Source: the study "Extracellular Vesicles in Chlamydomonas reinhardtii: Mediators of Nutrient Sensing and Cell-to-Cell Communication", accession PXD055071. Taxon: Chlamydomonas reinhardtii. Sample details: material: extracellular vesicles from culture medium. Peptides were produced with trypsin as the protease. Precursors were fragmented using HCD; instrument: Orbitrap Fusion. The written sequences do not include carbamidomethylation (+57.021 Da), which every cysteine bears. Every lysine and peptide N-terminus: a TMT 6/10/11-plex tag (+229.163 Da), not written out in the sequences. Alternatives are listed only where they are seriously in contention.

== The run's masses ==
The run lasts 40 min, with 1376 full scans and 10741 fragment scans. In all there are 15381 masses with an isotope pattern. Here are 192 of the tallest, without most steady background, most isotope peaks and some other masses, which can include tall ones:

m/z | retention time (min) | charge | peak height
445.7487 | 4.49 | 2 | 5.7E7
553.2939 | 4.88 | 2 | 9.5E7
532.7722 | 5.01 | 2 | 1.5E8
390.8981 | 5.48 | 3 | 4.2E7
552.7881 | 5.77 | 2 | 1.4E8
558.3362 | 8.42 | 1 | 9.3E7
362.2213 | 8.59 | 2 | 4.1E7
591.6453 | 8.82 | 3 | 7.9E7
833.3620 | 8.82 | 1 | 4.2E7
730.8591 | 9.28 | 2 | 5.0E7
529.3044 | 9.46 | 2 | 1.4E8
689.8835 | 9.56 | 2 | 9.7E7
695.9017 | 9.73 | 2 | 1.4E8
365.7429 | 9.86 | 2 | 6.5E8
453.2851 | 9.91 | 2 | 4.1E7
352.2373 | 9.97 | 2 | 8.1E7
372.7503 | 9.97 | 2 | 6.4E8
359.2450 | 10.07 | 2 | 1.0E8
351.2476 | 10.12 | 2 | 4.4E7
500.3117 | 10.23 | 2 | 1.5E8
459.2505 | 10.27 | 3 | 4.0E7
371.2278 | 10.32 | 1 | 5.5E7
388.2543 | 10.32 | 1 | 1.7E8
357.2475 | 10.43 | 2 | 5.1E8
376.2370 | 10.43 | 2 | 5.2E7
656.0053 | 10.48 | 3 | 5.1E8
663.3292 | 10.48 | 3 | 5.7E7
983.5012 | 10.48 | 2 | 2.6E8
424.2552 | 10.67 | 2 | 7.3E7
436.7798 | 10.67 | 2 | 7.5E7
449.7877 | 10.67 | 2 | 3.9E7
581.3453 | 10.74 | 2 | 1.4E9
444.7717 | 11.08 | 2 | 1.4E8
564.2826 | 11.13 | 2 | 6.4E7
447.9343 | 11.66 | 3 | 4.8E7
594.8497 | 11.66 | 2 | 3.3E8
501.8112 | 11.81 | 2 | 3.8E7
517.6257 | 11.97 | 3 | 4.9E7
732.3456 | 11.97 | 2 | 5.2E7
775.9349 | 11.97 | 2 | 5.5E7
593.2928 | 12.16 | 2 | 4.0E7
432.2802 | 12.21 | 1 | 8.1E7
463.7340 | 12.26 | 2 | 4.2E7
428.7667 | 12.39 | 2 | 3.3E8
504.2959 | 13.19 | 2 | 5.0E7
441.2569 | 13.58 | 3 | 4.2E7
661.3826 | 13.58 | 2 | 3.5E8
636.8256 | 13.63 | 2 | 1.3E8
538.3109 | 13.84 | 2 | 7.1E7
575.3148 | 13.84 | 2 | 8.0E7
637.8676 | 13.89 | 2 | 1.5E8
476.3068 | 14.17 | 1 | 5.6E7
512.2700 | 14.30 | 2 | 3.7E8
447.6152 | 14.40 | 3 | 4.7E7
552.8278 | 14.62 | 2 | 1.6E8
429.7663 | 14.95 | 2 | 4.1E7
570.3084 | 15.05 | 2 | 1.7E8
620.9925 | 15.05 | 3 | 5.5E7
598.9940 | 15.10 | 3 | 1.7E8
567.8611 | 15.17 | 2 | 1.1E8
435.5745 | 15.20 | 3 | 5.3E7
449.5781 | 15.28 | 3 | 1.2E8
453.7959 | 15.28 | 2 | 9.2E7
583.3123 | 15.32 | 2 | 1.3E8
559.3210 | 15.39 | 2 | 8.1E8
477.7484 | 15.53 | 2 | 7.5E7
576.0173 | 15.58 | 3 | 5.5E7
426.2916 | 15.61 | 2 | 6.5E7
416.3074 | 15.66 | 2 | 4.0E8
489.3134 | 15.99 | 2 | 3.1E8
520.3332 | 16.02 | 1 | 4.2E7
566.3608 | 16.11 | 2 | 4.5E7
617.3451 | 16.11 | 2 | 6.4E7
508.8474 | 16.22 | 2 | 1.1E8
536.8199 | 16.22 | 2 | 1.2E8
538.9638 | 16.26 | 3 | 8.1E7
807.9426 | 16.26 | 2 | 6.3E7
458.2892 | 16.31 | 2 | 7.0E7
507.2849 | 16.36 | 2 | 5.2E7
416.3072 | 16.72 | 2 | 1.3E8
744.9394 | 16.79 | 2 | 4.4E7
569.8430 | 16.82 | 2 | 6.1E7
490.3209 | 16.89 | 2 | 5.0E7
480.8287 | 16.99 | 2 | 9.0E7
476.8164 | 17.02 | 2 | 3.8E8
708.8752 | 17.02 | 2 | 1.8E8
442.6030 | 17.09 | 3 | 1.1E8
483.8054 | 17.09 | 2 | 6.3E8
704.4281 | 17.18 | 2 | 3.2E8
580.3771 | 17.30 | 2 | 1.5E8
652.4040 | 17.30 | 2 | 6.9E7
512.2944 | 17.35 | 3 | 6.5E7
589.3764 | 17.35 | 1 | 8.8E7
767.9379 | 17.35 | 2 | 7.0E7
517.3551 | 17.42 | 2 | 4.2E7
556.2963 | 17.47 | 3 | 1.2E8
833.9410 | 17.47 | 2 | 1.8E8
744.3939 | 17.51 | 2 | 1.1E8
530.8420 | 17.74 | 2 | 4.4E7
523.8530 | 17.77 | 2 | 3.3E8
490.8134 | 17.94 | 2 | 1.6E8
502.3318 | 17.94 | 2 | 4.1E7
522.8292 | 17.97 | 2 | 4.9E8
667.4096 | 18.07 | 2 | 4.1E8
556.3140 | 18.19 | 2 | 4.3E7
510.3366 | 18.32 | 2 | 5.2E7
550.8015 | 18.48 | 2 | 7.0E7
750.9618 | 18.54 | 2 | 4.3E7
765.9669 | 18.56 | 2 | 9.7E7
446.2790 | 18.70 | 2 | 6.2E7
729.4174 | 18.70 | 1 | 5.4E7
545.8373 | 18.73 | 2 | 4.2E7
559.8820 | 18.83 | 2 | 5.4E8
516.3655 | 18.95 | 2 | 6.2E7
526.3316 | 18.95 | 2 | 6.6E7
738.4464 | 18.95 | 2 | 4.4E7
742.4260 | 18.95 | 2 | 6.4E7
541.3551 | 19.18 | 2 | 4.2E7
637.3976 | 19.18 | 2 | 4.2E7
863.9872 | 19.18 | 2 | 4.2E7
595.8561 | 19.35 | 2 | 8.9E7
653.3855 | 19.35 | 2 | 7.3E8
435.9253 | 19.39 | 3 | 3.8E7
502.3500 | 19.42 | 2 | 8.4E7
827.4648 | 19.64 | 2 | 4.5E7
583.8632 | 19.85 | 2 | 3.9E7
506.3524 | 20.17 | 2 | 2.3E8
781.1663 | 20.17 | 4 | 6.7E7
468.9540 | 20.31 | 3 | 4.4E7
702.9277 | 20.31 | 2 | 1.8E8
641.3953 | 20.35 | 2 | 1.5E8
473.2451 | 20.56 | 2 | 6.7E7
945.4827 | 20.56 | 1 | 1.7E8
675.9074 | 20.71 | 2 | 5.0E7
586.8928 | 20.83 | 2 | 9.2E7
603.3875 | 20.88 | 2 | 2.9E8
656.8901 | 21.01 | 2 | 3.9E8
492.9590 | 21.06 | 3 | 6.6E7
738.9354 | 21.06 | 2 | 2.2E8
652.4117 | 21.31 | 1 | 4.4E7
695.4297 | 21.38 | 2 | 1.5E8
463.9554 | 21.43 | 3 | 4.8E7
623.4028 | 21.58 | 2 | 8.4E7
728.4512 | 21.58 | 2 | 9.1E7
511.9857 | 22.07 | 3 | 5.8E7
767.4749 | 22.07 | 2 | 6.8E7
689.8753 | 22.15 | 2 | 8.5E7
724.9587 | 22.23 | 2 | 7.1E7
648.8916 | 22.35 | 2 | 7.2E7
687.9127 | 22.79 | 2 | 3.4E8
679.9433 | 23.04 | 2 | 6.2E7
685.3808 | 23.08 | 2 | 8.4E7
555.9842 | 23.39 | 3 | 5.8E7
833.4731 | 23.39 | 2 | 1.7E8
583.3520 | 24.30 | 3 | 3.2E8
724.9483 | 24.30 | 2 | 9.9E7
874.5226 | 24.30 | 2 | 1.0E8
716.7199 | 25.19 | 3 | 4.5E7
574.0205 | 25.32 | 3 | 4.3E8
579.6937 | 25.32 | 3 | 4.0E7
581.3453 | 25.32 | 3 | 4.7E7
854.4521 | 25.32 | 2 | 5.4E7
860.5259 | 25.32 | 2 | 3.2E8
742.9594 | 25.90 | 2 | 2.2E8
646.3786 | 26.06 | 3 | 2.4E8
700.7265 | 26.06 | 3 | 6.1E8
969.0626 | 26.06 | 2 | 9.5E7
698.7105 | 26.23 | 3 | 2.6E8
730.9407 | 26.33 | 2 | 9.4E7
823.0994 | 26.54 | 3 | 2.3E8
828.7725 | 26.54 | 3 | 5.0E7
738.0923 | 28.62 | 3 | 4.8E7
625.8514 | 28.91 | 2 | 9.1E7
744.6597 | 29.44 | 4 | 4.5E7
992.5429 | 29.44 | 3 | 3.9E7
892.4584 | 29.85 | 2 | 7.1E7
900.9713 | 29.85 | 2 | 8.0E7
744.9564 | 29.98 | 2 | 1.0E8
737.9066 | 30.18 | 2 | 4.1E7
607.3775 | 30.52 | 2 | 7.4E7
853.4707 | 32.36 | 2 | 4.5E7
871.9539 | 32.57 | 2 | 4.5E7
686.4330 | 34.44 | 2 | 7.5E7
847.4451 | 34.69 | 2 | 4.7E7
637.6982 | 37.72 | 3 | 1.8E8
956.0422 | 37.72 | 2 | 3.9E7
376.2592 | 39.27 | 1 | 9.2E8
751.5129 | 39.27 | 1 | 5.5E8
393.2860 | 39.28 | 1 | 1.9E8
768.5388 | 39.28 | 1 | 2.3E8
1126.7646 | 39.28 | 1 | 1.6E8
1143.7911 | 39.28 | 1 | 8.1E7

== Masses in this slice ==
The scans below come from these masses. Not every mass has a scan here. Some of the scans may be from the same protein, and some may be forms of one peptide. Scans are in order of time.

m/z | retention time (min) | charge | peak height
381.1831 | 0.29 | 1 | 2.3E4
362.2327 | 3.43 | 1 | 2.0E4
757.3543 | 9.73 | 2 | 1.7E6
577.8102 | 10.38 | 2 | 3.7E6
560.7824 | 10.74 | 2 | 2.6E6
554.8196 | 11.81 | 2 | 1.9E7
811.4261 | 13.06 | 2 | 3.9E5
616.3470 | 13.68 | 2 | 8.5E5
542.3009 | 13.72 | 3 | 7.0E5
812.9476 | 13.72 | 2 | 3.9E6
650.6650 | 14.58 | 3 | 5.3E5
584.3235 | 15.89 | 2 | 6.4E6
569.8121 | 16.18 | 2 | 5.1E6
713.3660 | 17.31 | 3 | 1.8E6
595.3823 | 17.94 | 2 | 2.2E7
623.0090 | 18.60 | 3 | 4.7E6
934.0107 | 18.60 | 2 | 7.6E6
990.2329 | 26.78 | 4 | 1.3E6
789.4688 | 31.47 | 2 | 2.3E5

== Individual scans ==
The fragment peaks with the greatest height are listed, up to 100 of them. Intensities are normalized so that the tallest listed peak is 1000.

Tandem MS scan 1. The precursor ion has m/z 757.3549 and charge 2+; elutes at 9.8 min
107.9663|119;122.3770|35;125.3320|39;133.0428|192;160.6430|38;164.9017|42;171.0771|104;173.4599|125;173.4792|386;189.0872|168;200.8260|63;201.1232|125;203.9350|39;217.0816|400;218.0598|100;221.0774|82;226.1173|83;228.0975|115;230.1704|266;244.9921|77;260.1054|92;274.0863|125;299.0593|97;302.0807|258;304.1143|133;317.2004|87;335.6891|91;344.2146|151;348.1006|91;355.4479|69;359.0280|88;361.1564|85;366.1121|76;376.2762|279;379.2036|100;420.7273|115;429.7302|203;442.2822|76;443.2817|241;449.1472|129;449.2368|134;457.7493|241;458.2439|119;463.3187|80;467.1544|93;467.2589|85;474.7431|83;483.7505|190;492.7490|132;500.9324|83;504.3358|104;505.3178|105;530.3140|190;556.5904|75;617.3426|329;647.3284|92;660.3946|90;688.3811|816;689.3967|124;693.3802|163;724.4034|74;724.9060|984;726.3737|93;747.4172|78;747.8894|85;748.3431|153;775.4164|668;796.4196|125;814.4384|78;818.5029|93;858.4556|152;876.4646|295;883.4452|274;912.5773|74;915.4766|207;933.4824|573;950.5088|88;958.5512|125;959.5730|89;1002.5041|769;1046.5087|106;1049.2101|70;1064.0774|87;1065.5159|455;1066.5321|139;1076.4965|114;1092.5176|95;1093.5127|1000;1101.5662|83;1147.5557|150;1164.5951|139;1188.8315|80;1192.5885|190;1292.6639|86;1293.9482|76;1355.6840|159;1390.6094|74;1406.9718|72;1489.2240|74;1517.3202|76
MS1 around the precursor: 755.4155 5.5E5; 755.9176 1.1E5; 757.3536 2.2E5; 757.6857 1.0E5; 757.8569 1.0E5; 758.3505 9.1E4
Possible identities:
  NVSSASTGCVTDS, 99%
From: dihydroxy-acid dehydratase (CHLRE_03g206600v5, A8IX80)
Labelled peaks:
- immonium C(cam), 133.0428
- y(2), 221.0774
- intact tag, 230.1704
- y(3)-H2O, 304.1143
- b(1), 344.2146
- int(CVT), 361.1564
- b(2), 443.2817
- b(3), 530.3140
- b(4), 617.3426
- b(5), 688.3811
- a(6), 747.4172
- parent-H2O²⁺, 748.3431
- b(6), 775.4164
- b(7)-H2O, 858.4556
- b(7), 876.4646
- b(8)-H2O, 915.4766
- b(8), 933.4824
- a(9), 1065.5159
- b(9)-NH3, 1076.4965
- b(9), 1093.5127
- a(10), 1164.5951
- b(10), 1192.5885

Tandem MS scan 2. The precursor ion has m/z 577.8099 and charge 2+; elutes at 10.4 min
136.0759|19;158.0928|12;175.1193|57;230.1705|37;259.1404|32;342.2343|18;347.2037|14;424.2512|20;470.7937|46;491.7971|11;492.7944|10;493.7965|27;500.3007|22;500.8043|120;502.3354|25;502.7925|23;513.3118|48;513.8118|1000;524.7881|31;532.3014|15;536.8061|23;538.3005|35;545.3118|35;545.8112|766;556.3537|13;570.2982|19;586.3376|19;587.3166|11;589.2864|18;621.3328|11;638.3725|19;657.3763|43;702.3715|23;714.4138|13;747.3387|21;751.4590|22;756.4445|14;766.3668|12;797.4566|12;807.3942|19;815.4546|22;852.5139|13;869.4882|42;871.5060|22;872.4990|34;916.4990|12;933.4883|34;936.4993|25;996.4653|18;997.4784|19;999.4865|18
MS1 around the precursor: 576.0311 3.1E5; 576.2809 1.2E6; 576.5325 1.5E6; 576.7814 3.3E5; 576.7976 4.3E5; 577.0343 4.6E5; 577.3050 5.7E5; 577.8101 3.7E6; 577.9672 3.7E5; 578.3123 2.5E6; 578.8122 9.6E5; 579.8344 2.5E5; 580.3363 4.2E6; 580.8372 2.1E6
Possible identities:
  M(+15.99)M(+15.99)EIITR, 90%
From: Small ribosomal subunit protein eS1 (CHLREDRAFT_168484, A8HS48)
Labelled peaks:
- y(1)-NH3, 158.0928
- y(1), 175.1193
- intact tag, 230.1705
- y(2)-NH3, 259.1404
- y(4), 502.3354
- parent-CH4SO²⁺, 545.8112
- b(3)-CH4SO, 589.2864
- b(4)-CH4SO, 702.3715
- y(6)-CH4SO, 714.4138
- b(4), 766.3668
- b(5)-CH4SO, 815.4546
- b(6)-CH4SO, 916.4990

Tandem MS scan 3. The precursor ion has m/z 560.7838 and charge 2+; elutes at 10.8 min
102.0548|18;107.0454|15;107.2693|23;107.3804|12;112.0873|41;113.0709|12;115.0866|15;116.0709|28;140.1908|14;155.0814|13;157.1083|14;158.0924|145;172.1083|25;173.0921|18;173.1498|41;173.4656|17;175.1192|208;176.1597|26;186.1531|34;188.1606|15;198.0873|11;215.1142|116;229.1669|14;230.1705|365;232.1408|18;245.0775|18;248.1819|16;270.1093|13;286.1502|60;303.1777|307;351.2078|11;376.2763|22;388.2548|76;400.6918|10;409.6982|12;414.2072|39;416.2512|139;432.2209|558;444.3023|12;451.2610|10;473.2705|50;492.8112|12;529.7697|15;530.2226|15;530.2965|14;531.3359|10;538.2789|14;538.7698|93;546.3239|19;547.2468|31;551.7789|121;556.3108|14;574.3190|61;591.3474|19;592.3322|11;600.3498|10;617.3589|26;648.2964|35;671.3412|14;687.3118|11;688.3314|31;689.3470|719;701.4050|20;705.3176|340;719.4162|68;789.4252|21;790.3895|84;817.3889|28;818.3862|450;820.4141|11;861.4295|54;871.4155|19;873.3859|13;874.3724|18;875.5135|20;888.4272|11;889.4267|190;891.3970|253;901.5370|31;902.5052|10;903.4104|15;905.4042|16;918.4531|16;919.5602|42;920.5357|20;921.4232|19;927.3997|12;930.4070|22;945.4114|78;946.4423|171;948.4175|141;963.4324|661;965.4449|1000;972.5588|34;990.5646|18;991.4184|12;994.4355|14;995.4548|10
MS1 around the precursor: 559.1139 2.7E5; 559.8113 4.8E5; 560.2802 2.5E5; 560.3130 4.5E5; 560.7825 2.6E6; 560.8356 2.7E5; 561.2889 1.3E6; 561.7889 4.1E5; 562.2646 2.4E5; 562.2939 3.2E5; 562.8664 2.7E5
Possible identities:
  WGTDEAGR, 99%
From: ABC transporter domain-containing protein (CHLRE_14g613950v5, A0A2K3CXF5)
Labelled peaks:
- immonium E, 102.0548
- immonium R-NH3, 112.0873
- y(1)-H2O, 157.1083
- y(1)-NH3, 158.0924
- y(1), 175.1192
- y(2)-NH3, 215.1142
- intact tag, 230.1705
- y(2), 232.1408
- int(DE), 245.0775
- y(3)-NH3, 286.1502
- y(3), 303.1777
- a(1), 388.2548
- y(4)-H2O, 414.2072
- b(1), 416.2512
- y(4), 432.2209
- b(2), 473.2705
- y(5)-NH3, 530.2226
- a(3), 546.3239
- y(5), 547.2468
- parent-H2O²⁺, 551.7789
- b(3)-H2O, 556.3108
- b(3), 574.3190
- y(6), 648.2964
- b(4)-H2O, 671.3412
- y(7)-H2O, 687.3118
- b(4), 689.3470
- y(7), 705.3176
- a(5), 790.3895
- b(5), 818.3862
- a(6), 861.4295
- b(6)-H2O, 871.4155
- b(6), 889.4267
- a(7), 918.4531
- b(7), 946.4423

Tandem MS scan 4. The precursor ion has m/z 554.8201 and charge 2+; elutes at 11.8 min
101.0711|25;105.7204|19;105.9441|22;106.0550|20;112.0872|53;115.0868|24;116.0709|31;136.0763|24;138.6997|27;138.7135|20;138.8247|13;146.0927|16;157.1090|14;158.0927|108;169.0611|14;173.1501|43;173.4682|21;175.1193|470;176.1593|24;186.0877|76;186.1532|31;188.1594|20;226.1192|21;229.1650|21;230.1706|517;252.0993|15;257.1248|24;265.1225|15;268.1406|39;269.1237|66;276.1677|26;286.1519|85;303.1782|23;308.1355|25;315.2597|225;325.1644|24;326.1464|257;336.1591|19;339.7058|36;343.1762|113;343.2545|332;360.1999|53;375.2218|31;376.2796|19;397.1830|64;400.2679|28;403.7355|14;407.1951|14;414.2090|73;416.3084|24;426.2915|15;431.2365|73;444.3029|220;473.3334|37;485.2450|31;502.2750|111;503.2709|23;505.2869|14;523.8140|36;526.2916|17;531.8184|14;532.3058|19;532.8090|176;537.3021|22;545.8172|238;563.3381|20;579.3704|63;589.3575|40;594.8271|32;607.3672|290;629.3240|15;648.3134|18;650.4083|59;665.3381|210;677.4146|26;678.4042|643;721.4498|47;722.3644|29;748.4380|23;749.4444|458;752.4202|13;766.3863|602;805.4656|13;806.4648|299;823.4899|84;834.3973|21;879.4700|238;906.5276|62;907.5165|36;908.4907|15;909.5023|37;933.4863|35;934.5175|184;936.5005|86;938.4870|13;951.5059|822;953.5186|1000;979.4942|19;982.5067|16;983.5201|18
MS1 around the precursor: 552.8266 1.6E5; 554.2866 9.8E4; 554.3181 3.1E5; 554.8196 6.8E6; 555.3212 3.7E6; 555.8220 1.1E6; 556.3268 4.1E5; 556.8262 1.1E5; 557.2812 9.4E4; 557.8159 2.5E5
Possible identities:
  LTYAAGQR, 99%
From: ABC transporter domain-containing protein (CHLRE_14g613950v5, A0A2K3CXF5)
Labelled peaks:
- immonium Q, 101.0711
- immonium R-NH3, 112.0872
- immonium Y, 136.0763
- y(1)-H2O, 157.1090
- y(1)-NH3, 158.0927
- y(1), 175.1193
- int(GQ), 186.0877
- intact tag, 230.1706
- int(AGQ), 257.1248
- y(2)-NH3, 286.1519
- y(2), 303.1782
- a(1), 315.2597
- int(TYA), 336.1591
- y(3)-NH3, 343.1762
- b(1), 343.2545
- y(3), 360.1999
- int(TYAA), 407.1951
- y(4)-NH3, 414.2090
- a(2), 416.3084
- b(2)-H2O, 426.2915
- y(4), 431.2365
- b(2), 444.3029
- y(5)-NH3, 485.2450
- y(5), 502.2750
- parent-H2O²⁺, 545.8172
- a(3), 579.3704
- b(3)-H2O, 589.3575
- b(3), 607.3672
- y(6)-NH3, 648.3134
- a(4), 650.4083
- y(6), 665.3381
- b(4), 678.4042
- a(5), 721.4498
- b(5), 749.4444
- y(7), 766.3863
- b(6), 806.4648
- a(7), 906.5276
- b(7), 934.5175

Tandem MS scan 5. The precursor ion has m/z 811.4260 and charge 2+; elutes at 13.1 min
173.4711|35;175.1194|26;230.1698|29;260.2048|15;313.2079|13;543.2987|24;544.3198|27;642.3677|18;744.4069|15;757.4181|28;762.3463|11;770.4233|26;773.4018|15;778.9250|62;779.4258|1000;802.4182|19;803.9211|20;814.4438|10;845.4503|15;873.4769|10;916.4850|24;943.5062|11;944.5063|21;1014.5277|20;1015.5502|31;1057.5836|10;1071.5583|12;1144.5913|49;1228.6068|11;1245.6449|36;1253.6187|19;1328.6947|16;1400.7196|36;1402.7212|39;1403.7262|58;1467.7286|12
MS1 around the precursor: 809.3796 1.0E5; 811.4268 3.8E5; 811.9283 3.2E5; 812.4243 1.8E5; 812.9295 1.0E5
Possible identities:
  M(+15.99)TEVATAEGVNVR, 90%
From: Adenosine kinase (CHLRE_03g204601v5, A0A2K3DZ72)
Labelled peaks:
- y(1), 175.1194
- intact tag, 230.1698
- b(3)-CH4SO, 543.2987
- y(5), 544.3198
- b(4)-CH4SO, 642.3677
- y(7), 744.4069
- parent-CH4SO²⁺, 779.4258
- parent-H2O²⁺, 802.4182
- y(8), 845.4503
- y(9), 916.4850
- b(8)-CH4SO, 1014.5277
- y(10), 1015.5502
- b(9)-CH4SO, 1071.5583
- y(11), 1144.5913
- y(12)-NH3, 1228.6068
- y(12), 1245.6449

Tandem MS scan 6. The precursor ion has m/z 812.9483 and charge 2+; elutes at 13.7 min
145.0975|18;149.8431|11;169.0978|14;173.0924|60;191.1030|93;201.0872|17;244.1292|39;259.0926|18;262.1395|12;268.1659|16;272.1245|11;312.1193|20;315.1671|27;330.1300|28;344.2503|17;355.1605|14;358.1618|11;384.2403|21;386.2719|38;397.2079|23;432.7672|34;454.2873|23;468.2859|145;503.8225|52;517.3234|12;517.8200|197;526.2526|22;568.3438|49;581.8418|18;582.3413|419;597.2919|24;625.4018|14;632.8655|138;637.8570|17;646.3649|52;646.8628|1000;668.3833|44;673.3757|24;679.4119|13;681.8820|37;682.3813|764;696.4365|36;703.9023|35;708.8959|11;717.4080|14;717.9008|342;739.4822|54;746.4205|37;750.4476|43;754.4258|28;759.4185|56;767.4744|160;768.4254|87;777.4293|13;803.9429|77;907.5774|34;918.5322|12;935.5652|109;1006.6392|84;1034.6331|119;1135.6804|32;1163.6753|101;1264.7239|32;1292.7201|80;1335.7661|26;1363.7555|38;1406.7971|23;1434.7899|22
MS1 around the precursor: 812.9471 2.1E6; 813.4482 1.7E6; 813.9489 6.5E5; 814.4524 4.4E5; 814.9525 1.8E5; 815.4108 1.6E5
Possible identities:
  RPAAAAPAVEEAATA, 99%
From: Small ribosomal subunit protein eS1 (CHLREDRAFT_168484, A8HS48)
Labelled peaks:
- int(PA), 169.0978
- y(2)-H2O, 173.0924
- y(2), 191.1030
- int(EA), 201.0872
- y(3)-H2O, 244.1292
- int(EE), 259.0926
- y(3), 262.1395
- int(PAV), 268.1659
- int(EAA), 272.1245
- int(EEA-H2O), 312.1193
- y(4)-H2O, 315.1671
- int(EEA), 330.1300
- int(VEE), 358.1618
- b(1), 386.2719
- int(PAVE), 397.2079
- b(7)²⁺, 432.7672
- b(8)²⁺, 468.2859
- b(9)²⁺, 517.8200
- int(PAVEE), 526.2526
- b(10)²⁺, 582.3413
- int(PAVEEA), 597.2919
- b(4), 625.4018
- b(11)-H2O²⁺, 637.8570
- b(11)²⁺, 646.8628
- b(12)-H2O²⁺, 673.3757
- b(5)-NH3, 679.4119
- b(12)²⁺, 682.3813
- b(5), 696.4365
- b(13)-H2O²⁺, 708.8959
- b(13)²⁺, 717.9008
- a(6), 739.4822
- b(6)-NH3, 750.4476
- b(14)-H2O²⁺, 759.4185
- b(6), 767.4744
- b(14)²⁺, 768.4254
- parent-H2O²⁺, 803.9429
- b(8)-NH3, 918.5322
- b(8), 935.5652
- a(9), 1006.6392
- b(9), 1034.6331
- a(10), 1135.6804
- b(10), 1163.6753
- a(11), 1264.7239
- b(11), 1292.7201
- a(12), 1335.7661
- b(12), 1363.7555
- a(13), 1406.7971
- b(13), 1434.7899

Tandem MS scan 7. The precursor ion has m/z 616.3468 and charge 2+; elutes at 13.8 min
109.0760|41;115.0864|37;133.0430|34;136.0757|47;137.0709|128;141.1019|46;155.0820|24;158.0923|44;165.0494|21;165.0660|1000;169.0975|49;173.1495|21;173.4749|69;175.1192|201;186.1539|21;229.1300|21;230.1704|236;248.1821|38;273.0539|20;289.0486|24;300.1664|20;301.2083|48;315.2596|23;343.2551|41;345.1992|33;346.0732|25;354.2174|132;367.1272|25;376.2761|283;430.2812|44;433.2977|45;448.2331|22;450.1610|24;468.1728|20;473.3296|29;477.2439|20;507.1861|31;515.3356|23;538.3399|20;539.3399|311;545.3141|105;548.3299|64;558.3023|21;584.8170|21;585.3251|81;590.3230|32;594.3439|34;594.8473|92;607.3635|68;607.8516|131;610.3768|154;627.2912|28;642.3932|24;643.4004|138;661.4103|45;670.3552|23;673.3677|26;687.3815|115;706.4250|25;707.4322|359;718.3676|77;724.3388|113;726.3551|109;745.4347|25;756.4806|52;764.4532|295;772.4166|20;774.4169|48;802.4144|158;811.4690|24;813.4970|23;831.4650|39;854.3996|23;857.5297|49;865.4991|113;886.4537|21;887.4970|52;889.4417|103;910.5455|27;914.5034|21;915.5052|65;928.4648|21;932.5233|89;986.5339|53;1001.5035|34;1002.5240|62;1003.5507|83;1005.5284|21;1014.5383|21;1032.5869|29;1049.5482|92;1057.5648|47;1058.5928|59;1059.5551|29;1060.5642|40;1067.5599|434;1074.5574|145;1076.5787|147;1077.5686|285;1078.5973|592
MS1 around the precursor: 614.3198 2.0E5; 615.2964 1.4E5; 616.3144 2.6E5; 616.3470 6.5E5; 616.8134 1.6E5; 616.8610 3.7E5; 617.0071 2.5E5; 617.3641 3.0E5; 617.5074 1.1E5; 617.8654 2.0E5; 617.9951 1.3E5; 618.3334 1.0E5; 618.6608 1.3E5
Possible identities:
  ISDQELAAR, 90%
From: dihydroxy-acid dehydratase (CHLRE_03g206600v5, A8IX80)
Labelled peaks:
- y(1)-NH3, 158.0923
- y(1), 175.1192
- y(2)-NH3, 229.1300
- intact tag, 230.1704
- y(3)-NH3, 300.1664
- a(1), 315.2596
- b(1), 343.2551
- b(2), 430.2812
- b(3), 545.3141
- y(6)-NH3, 670.3552
- b(4), 673.3677
- y(6), 687.3815
- a(5), 774.4169
- b(5), 802.4144
- y(8), 889.4417
- b(6), 915.5052
- b(7), 986.5339
- b(8), 1057.5648

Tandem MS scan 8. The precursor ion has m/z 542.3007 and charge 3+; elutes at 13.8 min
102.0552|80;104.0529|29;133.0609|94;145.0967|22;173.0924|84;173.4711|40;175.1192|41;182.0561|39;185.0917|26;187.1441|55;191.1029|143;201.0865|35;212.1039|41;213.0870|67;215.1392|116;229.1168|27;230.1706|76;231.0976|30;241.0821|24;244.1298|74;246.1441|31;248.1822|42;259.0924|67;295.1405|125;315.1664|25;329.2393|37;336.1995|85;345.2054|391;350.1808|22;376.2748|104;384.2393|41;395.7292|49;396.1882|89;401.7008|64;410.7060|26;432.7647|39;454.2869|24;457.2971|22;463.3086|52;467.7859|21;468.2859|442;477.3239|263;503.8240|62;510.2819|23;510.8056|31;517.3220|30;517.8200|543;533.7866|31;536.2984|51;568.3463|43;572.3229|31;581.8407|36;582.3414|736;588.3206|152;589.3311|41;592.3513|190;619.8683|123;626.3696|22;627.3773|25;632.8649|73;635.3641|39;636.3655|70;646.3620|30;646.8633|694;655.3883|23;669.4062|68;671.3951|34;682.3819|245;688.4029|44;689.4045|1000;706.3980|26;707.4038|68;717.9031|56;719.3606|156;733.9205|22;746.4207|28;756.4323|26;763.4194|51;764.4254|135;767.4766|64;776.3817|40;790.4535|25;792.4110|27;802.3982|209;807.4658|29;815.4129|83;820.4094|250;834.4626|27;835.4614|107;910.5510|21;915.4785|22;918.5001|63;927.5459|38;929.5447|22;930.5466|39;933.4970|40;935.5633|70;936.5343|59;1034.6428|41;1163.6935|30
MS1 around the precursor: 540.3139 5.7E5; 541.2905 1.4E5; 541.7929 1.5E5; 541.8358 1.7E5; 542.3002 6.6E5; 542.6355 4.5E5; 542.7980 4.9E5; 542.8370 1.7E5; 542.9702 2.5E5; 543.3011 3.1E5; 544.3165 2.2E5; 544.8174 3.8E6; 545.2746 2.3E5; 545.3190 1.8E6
Same neutral mass as scan 6, at another charge and at about the same time. Recurring here: that scan's b(8)²⁺, b(9), b(9)²⁺, b(10)²⁺, b(11)²⁺, b(12)²⁺, b(13)²⁺ and y(2).
Possible identities:
  RPAAAAPAVEEAATA, 99%
From: Small ribosomal subunit protein eS1 (CHLREDRAFT_168484, A8HS48)
Labelled peaks:
- immonium E, 102.0552
- y(2)-H2O, 173.0924
- y(2), 191.1029
- intact tag, 230.1706
- y(3)-H2O, 244.1298
- y(4)-H2O, 315.1664
- b(6)²⁺, 384.2393
- b(7)²⁺, 432.7647
- b(8)²⁺, 468.2859
- b(9)²⁺, 517.8200
- parent-H2O³⁺, 536.2984
- b(10)²⁺, 582.3414
- b(11)²⁺, 646.8633
- b(12)²⁺, 682.3819
- b(13)²⁺, 717.9031
- b(6), 767.4766
- b(8), 935.5633
- b(9), 1034.6428

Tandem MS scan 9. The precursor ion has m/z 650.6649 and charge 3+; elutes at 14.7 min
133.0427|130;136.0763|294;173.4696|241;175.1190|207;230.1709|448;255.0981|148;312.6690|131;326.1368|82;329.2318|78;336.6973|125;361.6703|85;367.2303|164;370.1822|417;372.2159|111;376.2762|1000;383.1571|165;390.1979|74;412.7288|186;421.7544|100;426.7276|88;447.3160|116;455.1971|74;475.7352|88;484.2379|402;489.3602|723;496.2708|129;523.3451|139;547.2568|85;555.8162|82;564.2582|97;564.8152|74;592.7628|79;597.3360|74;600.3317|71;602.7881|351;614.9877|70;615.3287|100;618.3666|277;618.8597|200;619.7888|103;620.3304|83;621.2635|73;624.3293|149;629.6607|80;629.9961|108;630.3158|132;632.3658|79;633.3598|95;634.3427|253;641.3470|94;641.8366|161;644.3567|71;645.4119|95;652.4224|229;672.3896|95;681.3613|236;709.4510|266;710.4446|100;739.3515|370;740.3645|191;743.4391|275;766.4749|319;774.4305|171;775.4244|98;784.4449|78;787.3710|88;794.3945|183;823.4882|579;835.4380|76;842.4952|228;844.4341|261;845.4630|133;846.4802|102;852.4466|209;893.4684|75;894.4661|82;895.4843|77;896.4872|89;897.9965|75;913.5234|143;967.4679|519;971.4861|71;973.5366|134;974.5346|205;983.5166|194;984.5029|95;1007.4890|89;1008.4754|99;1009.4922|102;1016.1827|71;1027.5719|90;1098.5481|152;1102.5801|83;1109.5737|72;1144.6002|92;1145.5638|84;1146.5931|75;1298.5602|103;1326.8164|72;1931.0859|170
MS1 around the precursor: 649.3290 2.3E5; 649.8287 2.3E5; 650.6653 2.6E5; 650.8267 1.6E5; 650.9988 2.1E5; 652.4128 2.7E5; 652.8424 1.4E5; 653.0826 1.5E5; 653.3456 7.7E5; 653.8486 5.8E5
Possible identities:
  HEQDLDCGGGYIK, 99%
From: Calreticulin (Q9STD3)
Labelled peaks:
- immonium C(cam), 133.0427
- immonium Y, 136.0763
- intact tag, 230.1709
- b(3)²⁺, 312.6690
- b(4)-NH3²⁺, 361.6703
- b(1), 367.2303
- b(4)²⁺, 370.1822
- y(1), 376.2762
- b(5)²⁺, 426.7276
- b(6)²⁺, 484.2379
- y(2), 489.3602
- b(2), 496.2708
- b(7)²⁺, 564.2582
- b(8)²⁺, 592.7628
- b(3), 624.3293
- y(3), 652.4224
- y(4), 709.4510
- b(4), 739.3515
- y(5), 766.4749
- y(6), 823.4882
- b(5), 852.4466
- b(6), 967.4679
- y(7), 983.5166
- y(8), 1098.5481
- b(10), 1298.5602

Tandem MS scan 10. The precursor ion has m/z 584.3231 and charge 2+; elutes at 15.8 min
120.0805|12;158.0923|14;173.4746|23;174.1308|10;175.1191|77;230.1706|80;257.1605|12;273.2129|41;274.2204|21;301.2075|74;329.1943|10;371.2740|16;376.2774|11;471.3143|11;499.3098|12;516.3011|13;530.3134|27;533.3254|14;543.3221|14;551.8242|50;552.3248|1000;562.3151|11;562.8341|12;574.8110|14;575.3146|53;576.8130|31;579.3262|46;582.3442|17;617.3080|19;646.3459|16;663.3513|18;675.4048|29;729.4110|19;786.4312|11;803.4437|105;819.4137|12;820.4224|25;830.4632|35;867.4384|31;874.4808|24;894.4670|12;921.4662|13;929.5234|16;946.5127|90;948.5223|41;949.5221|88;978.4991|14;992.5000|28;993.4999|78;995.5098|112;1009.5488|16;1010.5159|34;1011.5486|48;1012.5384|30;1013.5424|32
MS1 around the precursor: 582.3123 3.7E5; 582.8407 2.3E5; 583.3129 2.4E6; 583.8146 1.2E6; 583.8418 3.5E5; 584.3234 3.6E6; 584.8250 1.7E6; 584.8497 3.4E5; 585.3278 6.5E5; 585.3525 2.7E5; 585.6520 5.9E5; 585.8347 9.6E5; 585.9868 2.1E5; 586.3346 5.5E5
Possible identities:
  APTM(+15.99)FTVR, 90%
From: Small ribosomal subunit protein eS1 (CHLREDRAFT_168484, A8HS48)
Labelled peaks:
- immonium F, 120.0805
- y(1)-NH3, 158.0923
- y(1), 175.1191
- intact tag, 230.1706
- y(2)-NH3, 257.1605
- a(1), 273.2129
- b(1), 301.2075
- a(3), 471.3143
- b(3), 499.3098
- parent-CH4SO²⁺, 552.3248
- parent-H2O²⁺, 575.3146
- b(4)-CH4SO, 582.3442
- b(4), 646.3459
- b(5)-CH4SO, 729.4110
- y(7)-CH4SO, 803.4437
- b(6)-CH4SO, 830.4632
- y(7), 867.4384
- b(6), 894.4670

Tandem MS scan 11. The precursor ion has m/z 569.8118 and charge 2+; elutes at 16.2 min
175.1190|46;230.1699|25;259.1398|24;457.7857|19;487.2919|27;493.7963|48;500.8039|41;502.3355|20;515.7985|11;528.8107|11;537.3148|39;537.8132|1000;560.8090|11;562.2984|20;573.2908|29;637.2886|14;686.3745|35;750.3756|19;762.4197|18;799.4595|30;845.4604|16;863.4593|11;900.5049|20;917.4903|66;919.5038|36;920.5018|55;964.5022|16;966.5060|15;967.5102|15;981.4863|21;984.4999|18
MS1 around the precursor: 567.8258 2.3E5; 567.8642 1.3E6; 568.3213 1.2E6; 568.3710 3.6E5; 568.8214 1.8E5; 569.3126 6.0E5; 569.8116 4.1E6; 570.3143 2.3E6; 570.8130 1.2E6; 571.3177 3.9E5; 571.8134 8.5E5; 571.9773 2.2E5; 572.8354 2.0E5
Against scan 2, this peptide measures about 16.00 Da lighter. Recurring here: that scan's y(1) and y(4). Moved by the same mass: that scan's b(4) to 750.3756.
Possible identities:
  M(+15.99)MEIITR, 85%
From: Small ribosomal subunit protein eS1 (CHLREDRAFT_168484, A8HS48)
Labelled peaks:
- y(1), 175.1190
- intact tag, 230.1699
- y(2)-NH3, 259.1398
- y(4), 502.3355
- parent-CH4SO²⁺, 537.8132
- parent-H2O²⁺, 560.8090
- b(3)-CH4SO, 573.2908
- b(3), 637.2886
- b(4)-CH4SO, 686.3745
- b(4), 750.3756
- y(6), 762.4197
- b(5)-CH4SO, 799.4595
- b(5), 863.4593
- b(6)-CH4SO, 900.5049
- b(6), 964.5022

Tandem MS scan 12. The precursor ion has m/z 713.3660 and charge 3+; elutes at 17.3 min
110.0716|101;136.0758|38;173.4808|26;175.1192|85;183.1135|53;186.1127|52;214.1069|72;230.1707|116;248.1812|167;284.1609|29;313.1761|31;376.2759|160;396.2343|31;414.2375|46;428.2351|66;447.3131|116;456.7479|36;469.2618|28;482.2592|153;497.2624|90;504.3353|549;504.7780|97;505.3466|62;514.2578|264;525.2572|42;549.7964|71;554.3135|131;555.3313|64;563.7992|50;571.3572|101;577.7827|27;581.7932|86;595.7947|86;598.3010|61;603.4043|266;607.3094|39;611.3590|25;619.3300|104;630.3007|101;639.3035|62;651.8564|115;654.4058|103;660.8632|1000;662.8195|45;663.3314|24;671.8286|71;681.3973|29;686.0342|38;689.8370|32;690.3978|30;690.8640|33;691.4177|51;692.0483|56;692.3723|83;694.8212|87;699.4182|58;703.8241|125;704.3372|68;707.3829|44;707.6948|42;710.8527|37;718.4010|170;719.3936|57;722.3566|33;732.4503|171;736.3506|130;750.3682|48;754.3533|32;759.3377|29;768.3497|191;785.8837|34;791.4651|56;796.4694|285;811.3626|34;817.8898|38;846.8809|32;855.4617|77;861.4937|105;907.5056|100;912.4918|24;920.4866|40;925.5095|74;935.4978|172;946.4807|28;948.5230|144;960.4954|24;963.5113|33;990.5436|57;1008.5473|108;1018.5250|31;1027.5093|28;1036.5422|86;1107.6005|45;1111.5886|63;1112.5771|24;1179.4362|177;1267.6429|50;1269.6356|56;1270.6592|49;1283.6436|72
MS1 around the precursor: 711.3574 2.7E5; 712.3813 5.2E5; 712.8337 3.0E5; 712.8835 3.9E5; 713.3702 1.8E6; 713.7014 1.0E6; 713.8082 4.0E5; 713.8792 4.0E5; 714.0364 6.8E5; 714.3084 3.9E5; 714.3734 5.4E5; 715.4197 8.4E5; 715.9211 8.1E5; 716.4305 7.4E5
Possible identities:
  LM(+15.99)EVHGDYSEEVGAK, 99%
From: Small ribosomal subunit protein eS1 (CHLREDRAFT_168484, A8HS48)
Labelled peaks:
- immonium H, 110.0716
- immonium Y, 136.0758
- intact tag, 230.1707
- y(1), 376.2759
- b(5)²⁺, 428.2351
- y(2), 447.3131
- b(6)²⁺, 456.7479
- y(3), 504.3353
- b(7)²⁺, 514.2578
- b(3)-CH4SO, 555.3313
- b(8)²⁺, 595.7947
- y(4), 603.4043
- b(3), 619.3300
- b(9)-H2O²⁺, 630.3007
- b(9)²⁺, 639.3035
- b(4)-CH4SO, 654.4058
- b(10)-H2O²⁺, 694.8212
- b(10)²⁺, 703.8241
- parent-NH3³⁺, 707.6948
- y(11)²⁺, 710.8527
- b(4), 718.4010
- y(5), 732.4503
- b(11)-H2O²⁺, 759.3377
- b(11)²⁺, 768.3497
- b(5)-CH4SO, 791.4651
- b(12)²⁺, 817.8898
- b(5), 855.4617
- y(6), 861.4937
- b(6), 912.4918
- y(7), 948.5230
- b(7)-CH4SO, 963.5113
- b(7), 1027.5093
- y(8), 1111.5886
- y(10), 1283.6436

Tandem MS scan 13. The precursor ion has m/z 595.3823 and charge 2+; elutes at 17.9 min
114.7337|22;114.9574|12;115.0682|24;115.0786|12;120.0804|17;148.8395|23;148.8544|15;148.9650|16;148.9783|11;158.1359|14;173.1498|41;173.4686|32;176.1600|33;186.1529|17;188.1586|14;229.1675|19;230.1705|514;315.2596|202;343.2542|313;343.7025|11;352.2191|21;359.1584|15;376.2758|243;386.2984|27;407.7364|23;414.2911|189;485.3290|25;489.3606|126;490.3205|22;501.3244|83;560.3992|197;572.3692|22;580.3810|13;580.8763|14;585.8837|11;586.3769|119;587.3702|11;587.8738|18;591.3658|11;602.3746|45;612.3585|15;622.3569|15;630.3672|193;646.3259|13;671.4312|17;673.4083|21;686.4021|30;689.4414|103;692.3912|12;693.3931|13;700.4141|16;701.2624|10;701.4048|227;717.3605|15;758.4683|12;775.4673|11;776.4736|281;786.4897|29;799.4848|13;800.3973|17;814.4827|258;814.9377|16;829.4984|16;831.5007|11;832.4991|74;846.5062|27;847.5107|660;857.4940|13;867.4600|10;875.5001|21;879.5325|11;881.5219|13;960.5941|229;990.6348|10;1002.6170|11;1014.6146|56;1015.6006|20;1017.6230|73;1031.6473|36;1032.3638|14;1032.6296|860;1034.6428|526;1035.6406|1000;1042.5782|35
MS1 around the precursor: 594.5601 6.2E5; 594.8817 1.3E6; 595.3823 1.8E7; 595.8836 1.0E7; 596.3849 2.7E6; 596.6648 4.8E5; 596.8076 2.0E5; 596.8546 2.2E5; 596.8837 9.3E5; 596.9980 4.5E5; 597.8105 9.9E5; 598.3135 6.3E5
Possible identities:
  IASEALK, 99%
From: Small ribosomal subunit protein eS1 (CHLREDRAFT_168484, A8HS48)
Labelled peaks:
- intact tag, 230.1705
- a(1), 315.2596
- b(1), 343.2542
- int(ASEA), 359.1584
- y(1), 376.2758
- a(2), 386.2984
- b(2), 414.2911
- y(2), 489.3606
- b(3), 501.3244
- y(3), 560.3992
- parent-H2O²⁺, 586.3769
- a(4), 602.3746
- b(4)-H2O, 612.3585
- b(4), 630.3672
- y(4)-H2O, 671.4312
- a(5), 673.4083
- y(4), 689.4414
- b(5), 701.4048
- y(5)-H2O, 758.4683
- y(5), 776.4736
- a(6), 786.4897
- b(6), 814.4827
- y(6)-H2O, 829.4984
- y(6), 847.5107

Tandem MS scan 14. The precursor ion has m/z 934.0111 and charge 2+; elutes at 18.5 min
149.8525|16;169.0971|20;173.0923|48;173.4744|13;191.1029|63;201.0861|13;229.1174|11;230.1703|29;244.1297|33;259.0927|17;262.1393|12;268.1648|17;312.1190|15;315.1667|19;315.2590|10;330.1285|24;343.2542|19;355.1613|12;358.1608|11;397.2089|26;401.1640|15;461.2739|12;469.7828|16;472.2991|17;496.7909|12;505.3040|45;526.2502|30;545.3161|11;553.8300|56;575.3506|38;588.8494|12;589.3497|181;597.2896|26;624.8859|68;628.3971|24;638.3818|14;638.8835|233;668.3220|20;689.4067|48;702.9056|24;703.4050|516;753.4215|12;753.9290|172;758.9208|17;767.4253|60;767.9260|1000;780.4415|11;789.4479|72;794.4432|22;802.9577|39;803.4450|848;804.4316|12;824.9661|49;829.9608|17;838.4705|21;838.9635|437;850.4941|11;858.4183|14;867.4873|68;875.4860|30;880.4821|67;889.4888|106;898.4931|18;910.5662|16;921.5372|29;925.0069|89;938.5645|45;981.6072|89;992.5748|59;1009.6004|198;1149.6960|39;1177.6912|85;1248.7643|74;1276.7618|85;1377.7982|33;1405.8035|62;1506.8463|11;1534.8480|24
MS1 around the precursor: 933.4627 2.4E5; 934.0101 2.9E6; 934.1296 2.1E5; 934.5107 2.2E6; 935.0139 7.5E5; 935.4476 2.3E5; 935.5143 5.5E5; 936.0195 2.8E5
Compared with scan 6, this peptide measures about 242.13 Da heavier. Recurring here: scan 6's y(2) and y(3). Moved by the same mass, divided by the ion's charge: scan 6's b(1) to 628.3971 (b(3) here), b(5) to 938.5645 (b(7) here), b(6) to 1009.6004 (b(8) here), b(7)²⁺ to 553.8300 (b(9)²⁺ here), b(8) to 1177.6912 (b(10) here).
Possible identities:
  IERPAAAAPAVEEAATA, 99%
From: Small ribosomal subunit protein eS1 (CHLREDRAFT_168484, A8HS48)
Labelled peaks:
- int(PA), 169.0971
- y(2)-H2O, 173.0923
- y(2), 191.1029
- int(EA), 201.0861
- int(VE), 229.1174
- intact tag, 230.1703
- y(3)-H2O, 244.1297
- int(EE), 259.0927
- y(3), 262.1393
- int(PAV), 268.1648
- int(EEA-H2O), 312.1190
- y(4)-H2O, 315.1667
- a(1), 315.2590
- int(EEA), 330.1285
- b(1), 343.2542
- int(VEE), 358.1608
- int(PAVE), 397.2089
- b(2), 472.2991
- b(8)-NH3²⁺, 496.7909
- b(8)²⁺, 505.3040
- int(PAVEE), 526.2502
- b(9)-NH3²⁺, 545.3161
- b(9)²⁺, 553.8300
- b(10)²⁺, 589.3497
- int(PAVEEA), 597.2896
- b(3), 628.3971
- b(11)²⁺, 638.8835
- b(12)²⁺, 703.4050
- b(13)-H2O²⁺, 758.9208
- b(13)²⁺, 767.9260
- b(14)-H2O²⁺, 794.4432
- b(14)²⁺, 803.4450
- b(15)-H2O²⁺, 829.9608
- b(15)²⁺, 838.9635
- b(6)-NH3, 850.4941
- y(9), 858.4183
- b(16)-H2O²⁺, 880.4821
- b(16)²⁺, 889.4888
- a(7), 910.5662
- b(7)-NH3, 921.5372
- parent-H2O²⁺, 925.0069
- b(7), 938.5645
- a(8), 981.6072
- b(8)-NH3, 992.5748
- b(8), 1009.6004
- a(10), 1149.6960
- b(10), 1177.6912
- a(11), 1248.7643
- b(11), 1276.7618
- b(12), 1405.8035
- a(13), 1506.8463
- b(13), 1534.8480

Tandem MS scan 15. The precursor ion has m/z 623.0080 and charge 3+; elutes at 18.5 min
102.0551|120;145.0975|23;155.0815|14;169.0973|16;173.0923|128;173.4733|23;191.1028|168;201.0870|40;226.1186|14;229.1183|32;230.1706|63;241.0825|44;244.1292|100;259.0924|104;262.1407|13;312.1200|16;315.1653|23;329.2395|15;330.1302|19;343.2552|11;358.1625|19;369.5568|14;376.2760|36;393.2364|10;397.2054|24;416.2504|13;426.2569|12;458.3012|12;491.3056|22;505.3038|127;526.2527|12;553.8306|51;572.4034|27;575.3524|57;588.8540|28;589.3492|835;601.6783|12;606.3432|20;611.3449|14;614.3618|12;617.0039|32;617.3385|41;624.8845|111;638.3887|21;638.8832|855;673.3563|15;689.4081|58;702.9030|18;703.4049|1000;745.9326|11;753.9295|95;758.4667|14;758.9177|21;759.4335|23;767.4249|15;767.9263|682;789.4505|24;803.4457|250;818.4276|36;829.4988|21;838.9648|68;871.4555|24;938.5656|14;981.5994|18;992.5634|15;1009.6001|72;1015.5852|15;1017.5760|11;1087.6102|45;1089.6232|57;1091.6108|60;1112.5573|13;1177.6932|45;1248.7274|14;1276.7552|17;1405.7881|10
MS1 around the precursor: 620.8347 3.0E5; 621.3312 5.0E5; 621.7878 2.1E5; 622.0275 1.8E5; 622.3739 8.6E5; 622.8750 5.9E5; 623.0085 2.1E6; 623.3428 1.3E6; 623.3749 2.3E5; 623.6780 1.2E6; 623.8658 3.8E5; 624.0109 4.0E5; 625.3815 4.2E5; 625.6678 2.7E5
The same neutral mass as scan 14, at another charge and at about the same time. Shared peaks include that scan's b(11), b(11)²⁺, b(12)²⁺, b(13)²⁺, b(14)²⁺, b(15)²⁺, y(2) and y(3).
Possible identities:
  IERPAAAAPAVEEAATA, 99%
From: Small ribosomal subunit protein eS1 (CHLREDRAFT_168484, A8HS48)
Labelled peaks:
- immonium E, 102.0551
- int(PA), 169.0973
- y(2)-H2O, 173.0923
- y(2), 191.1028
- int(EA), 201.0870
- int(VE), 229.1183
- intact tag, 230.1706
- int(EE-H2O), 241.0825
- y(3)-H2O, 244.1292
- int(EE), 259.0924
- y(3), 262.1407
- int(EEA-H2O), 312.1200
- y(4)-H2O, 315.1653
- int(EEA), 330.1302
- b(1), 343.2552
- int(VEE), 358.1625
- b(8)²⁺, 505.3038
- int(PAVEE), 526.2527
- b(9)²⁺, 553.8306
- b(10)²⁺, 589.3492
- parent-H2O³⁺, 617.0039
- parent-NH3³⁺, 617.3385
- b(11)²⁺, 638.8832
- b(12)²⁺, 703.4049
- b(13)-H2O²⁺, 758.9177
- b(13)²⁺, 767.9263
- b(14)²⁺, 803.4457
- b(15)²⁺, 838.9648
- b(7), 938.5656
- a(8), 981.5994
- b(8), 1009.6001
- b(9)-NH3, 1089.6232
- b(10), 1177.6932
- b(11), 1276.7552

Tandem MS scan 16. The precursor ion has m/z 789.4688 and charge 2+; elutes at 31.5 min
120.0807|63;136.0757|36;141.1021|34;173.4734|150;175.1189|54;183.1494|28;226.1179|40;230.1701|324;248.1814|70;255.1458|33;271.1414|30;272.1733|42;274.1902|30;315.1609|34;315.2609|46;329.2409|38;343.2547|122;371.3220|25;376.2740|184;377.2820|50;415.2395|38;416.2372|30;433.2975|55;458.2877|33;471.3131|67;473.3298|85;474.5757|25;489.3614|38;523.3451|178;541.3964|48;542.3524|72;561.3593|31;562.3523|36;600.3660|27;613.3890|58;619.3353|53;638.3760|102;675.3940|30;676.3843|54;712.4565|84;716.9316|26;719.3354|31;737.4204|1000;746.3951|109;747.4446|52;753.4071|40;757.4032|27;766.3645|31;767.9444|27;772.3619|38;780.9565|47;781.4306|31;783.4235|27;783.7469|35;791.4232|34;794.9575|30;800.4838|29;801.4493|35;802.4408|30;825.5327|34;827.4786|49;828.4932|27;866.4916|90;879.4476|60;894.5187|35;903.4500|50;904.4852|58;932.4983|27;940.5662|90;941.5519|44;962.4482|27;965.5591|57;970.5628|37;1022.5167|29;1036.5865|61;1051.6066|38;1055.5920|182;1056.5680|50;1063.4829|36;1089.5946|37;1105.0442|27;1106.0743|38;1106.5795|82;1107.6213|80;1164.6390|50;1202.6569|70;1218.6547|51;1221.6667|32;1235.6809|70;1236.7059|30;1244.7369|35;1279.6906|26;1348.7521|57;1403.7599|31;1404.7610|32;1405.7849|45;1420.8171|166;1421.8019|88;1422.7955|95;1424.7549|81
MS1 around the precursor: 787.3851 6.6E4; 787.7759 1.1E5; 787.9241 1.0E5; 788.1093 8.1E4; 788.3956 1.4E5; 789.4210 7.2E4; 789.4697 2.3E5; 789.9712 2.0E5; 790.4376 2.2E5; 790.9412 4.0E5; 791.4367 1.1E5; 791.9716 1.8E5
Possible identities:
  LQAAVLDDFK, 99%
From: Uncharacterized protein (CHLRE_06g259600v5, A0A2K3DMM6)
Labelled peaks:
- immonium F, 120.0807
- intact tag, 230.1701
- int(QAA), 271.1414
- a(1), 315.2609
- b(1), 343.2547
- y(1), 376.2740
- b(2), 471.3131
- y(2), 523.3451
- b(3), 542.3524
- b(4), 613.3890
- y(3), 638.3760
- b(5), 712.4565
- y(4), 753.4071
- parent-NH3²⁺, 780.9565
- b(6), 825.5327
- y(5), 866.4916
- b(7), 940.5662
- y(6), 965.5591
- y(7), 1036.5865
- b(8), 1055.5920
- y(8)-H2O, 1089.5946
- y(8), 1107.6213
- b(9), 1202.6569
- y(9)-NH3, 1218.6547
- y(9), 1235.6809

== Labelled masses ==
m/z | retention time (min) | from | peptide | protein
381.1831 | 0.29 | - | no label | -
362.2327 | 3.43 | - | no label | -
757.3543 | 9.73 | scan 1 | NVSSASTGCVTDS | dihydroxy-acid dehydratase (A8IX80)
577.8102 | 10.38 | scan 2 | M(+15.99)M(+15.99)EIITR | CHLREDRAFT_168484
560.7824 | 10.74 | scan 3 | WGTDEAGR | ABC transporter domain-containing protein (A0A2K3CXF5)
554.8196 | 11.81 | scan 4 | LTYAAGQR | ABC transporter domain-containing protein (A0A2K3CXF5)
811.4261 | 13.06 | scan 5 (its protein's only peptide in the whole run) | M(+15.99)TEVATAEGVNVR | Adenosine kinase (A0A2K3DZ72) (rests on one peptide)
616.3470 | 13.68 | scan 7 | ISDQELAAR | dihydroxy-acid dehydratase (A8IX80)
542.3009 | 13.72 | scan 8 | RPAAAAPAVEEAATA | CHLREDRAFT_168484
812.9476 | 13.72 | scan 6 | RPAAAAPAVEEAATA | CHLREDRAFT_168484
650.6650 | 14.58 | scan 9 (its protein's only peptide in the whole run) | HEQDLDCGGGYIK | Calreticulin (Q9STD3) (rests on one peptide)
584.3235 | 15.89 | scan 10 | APTM(+15.99)FTVR | CHLREDRAFT_168484
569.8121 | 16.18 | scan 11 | M(+15.99)MEIITR | CHLREDRAFT_168484
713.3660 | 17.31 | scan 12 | LM(+15.99)EVHGDYSEEVGAK | CHLREDRAFT_168484
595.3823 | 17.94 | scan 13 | IASEALK | CHLREDRAFT_168484
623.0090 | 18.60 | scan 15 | IERPAAAAPAVEEAATA | CHLREDRAFT_168484
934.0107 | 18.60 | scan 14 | IERPAAAAPAVEEAATA | CHLREDRAFT_168484
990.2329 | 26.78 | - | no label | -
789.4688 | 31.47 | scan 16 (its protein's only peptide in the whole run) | LQAAVLDDFK | Uncharacterized protein (A0A2K3DMM6) (rests on one peptide)

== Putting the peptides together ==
- Scans 1 and 7: 2 peptides of dihydroxy-acid dehydratase (CHLRE_03g206600v5, A8IX80). These scans cover residues 562-570 and 592-604 of its 604 residues.
- Scans 2, 6, 8, 10, 11, 12, 13, 14 and 15: 6 peptides of Small ribosomal subunit protein eS1 (CHLREDRAFT_168484, A8HS48). These scans cover residues 34-41, 56-62, 168-174 and 228-259 of its 259 residues.
- Scans 3 and 4: 2 peptides of ABC transporter domain-containing protein (CHLRE_14g613950v5, A0A2K3CXF5). These scans cover residues 640-647 and 899-906 of its 1022 residues.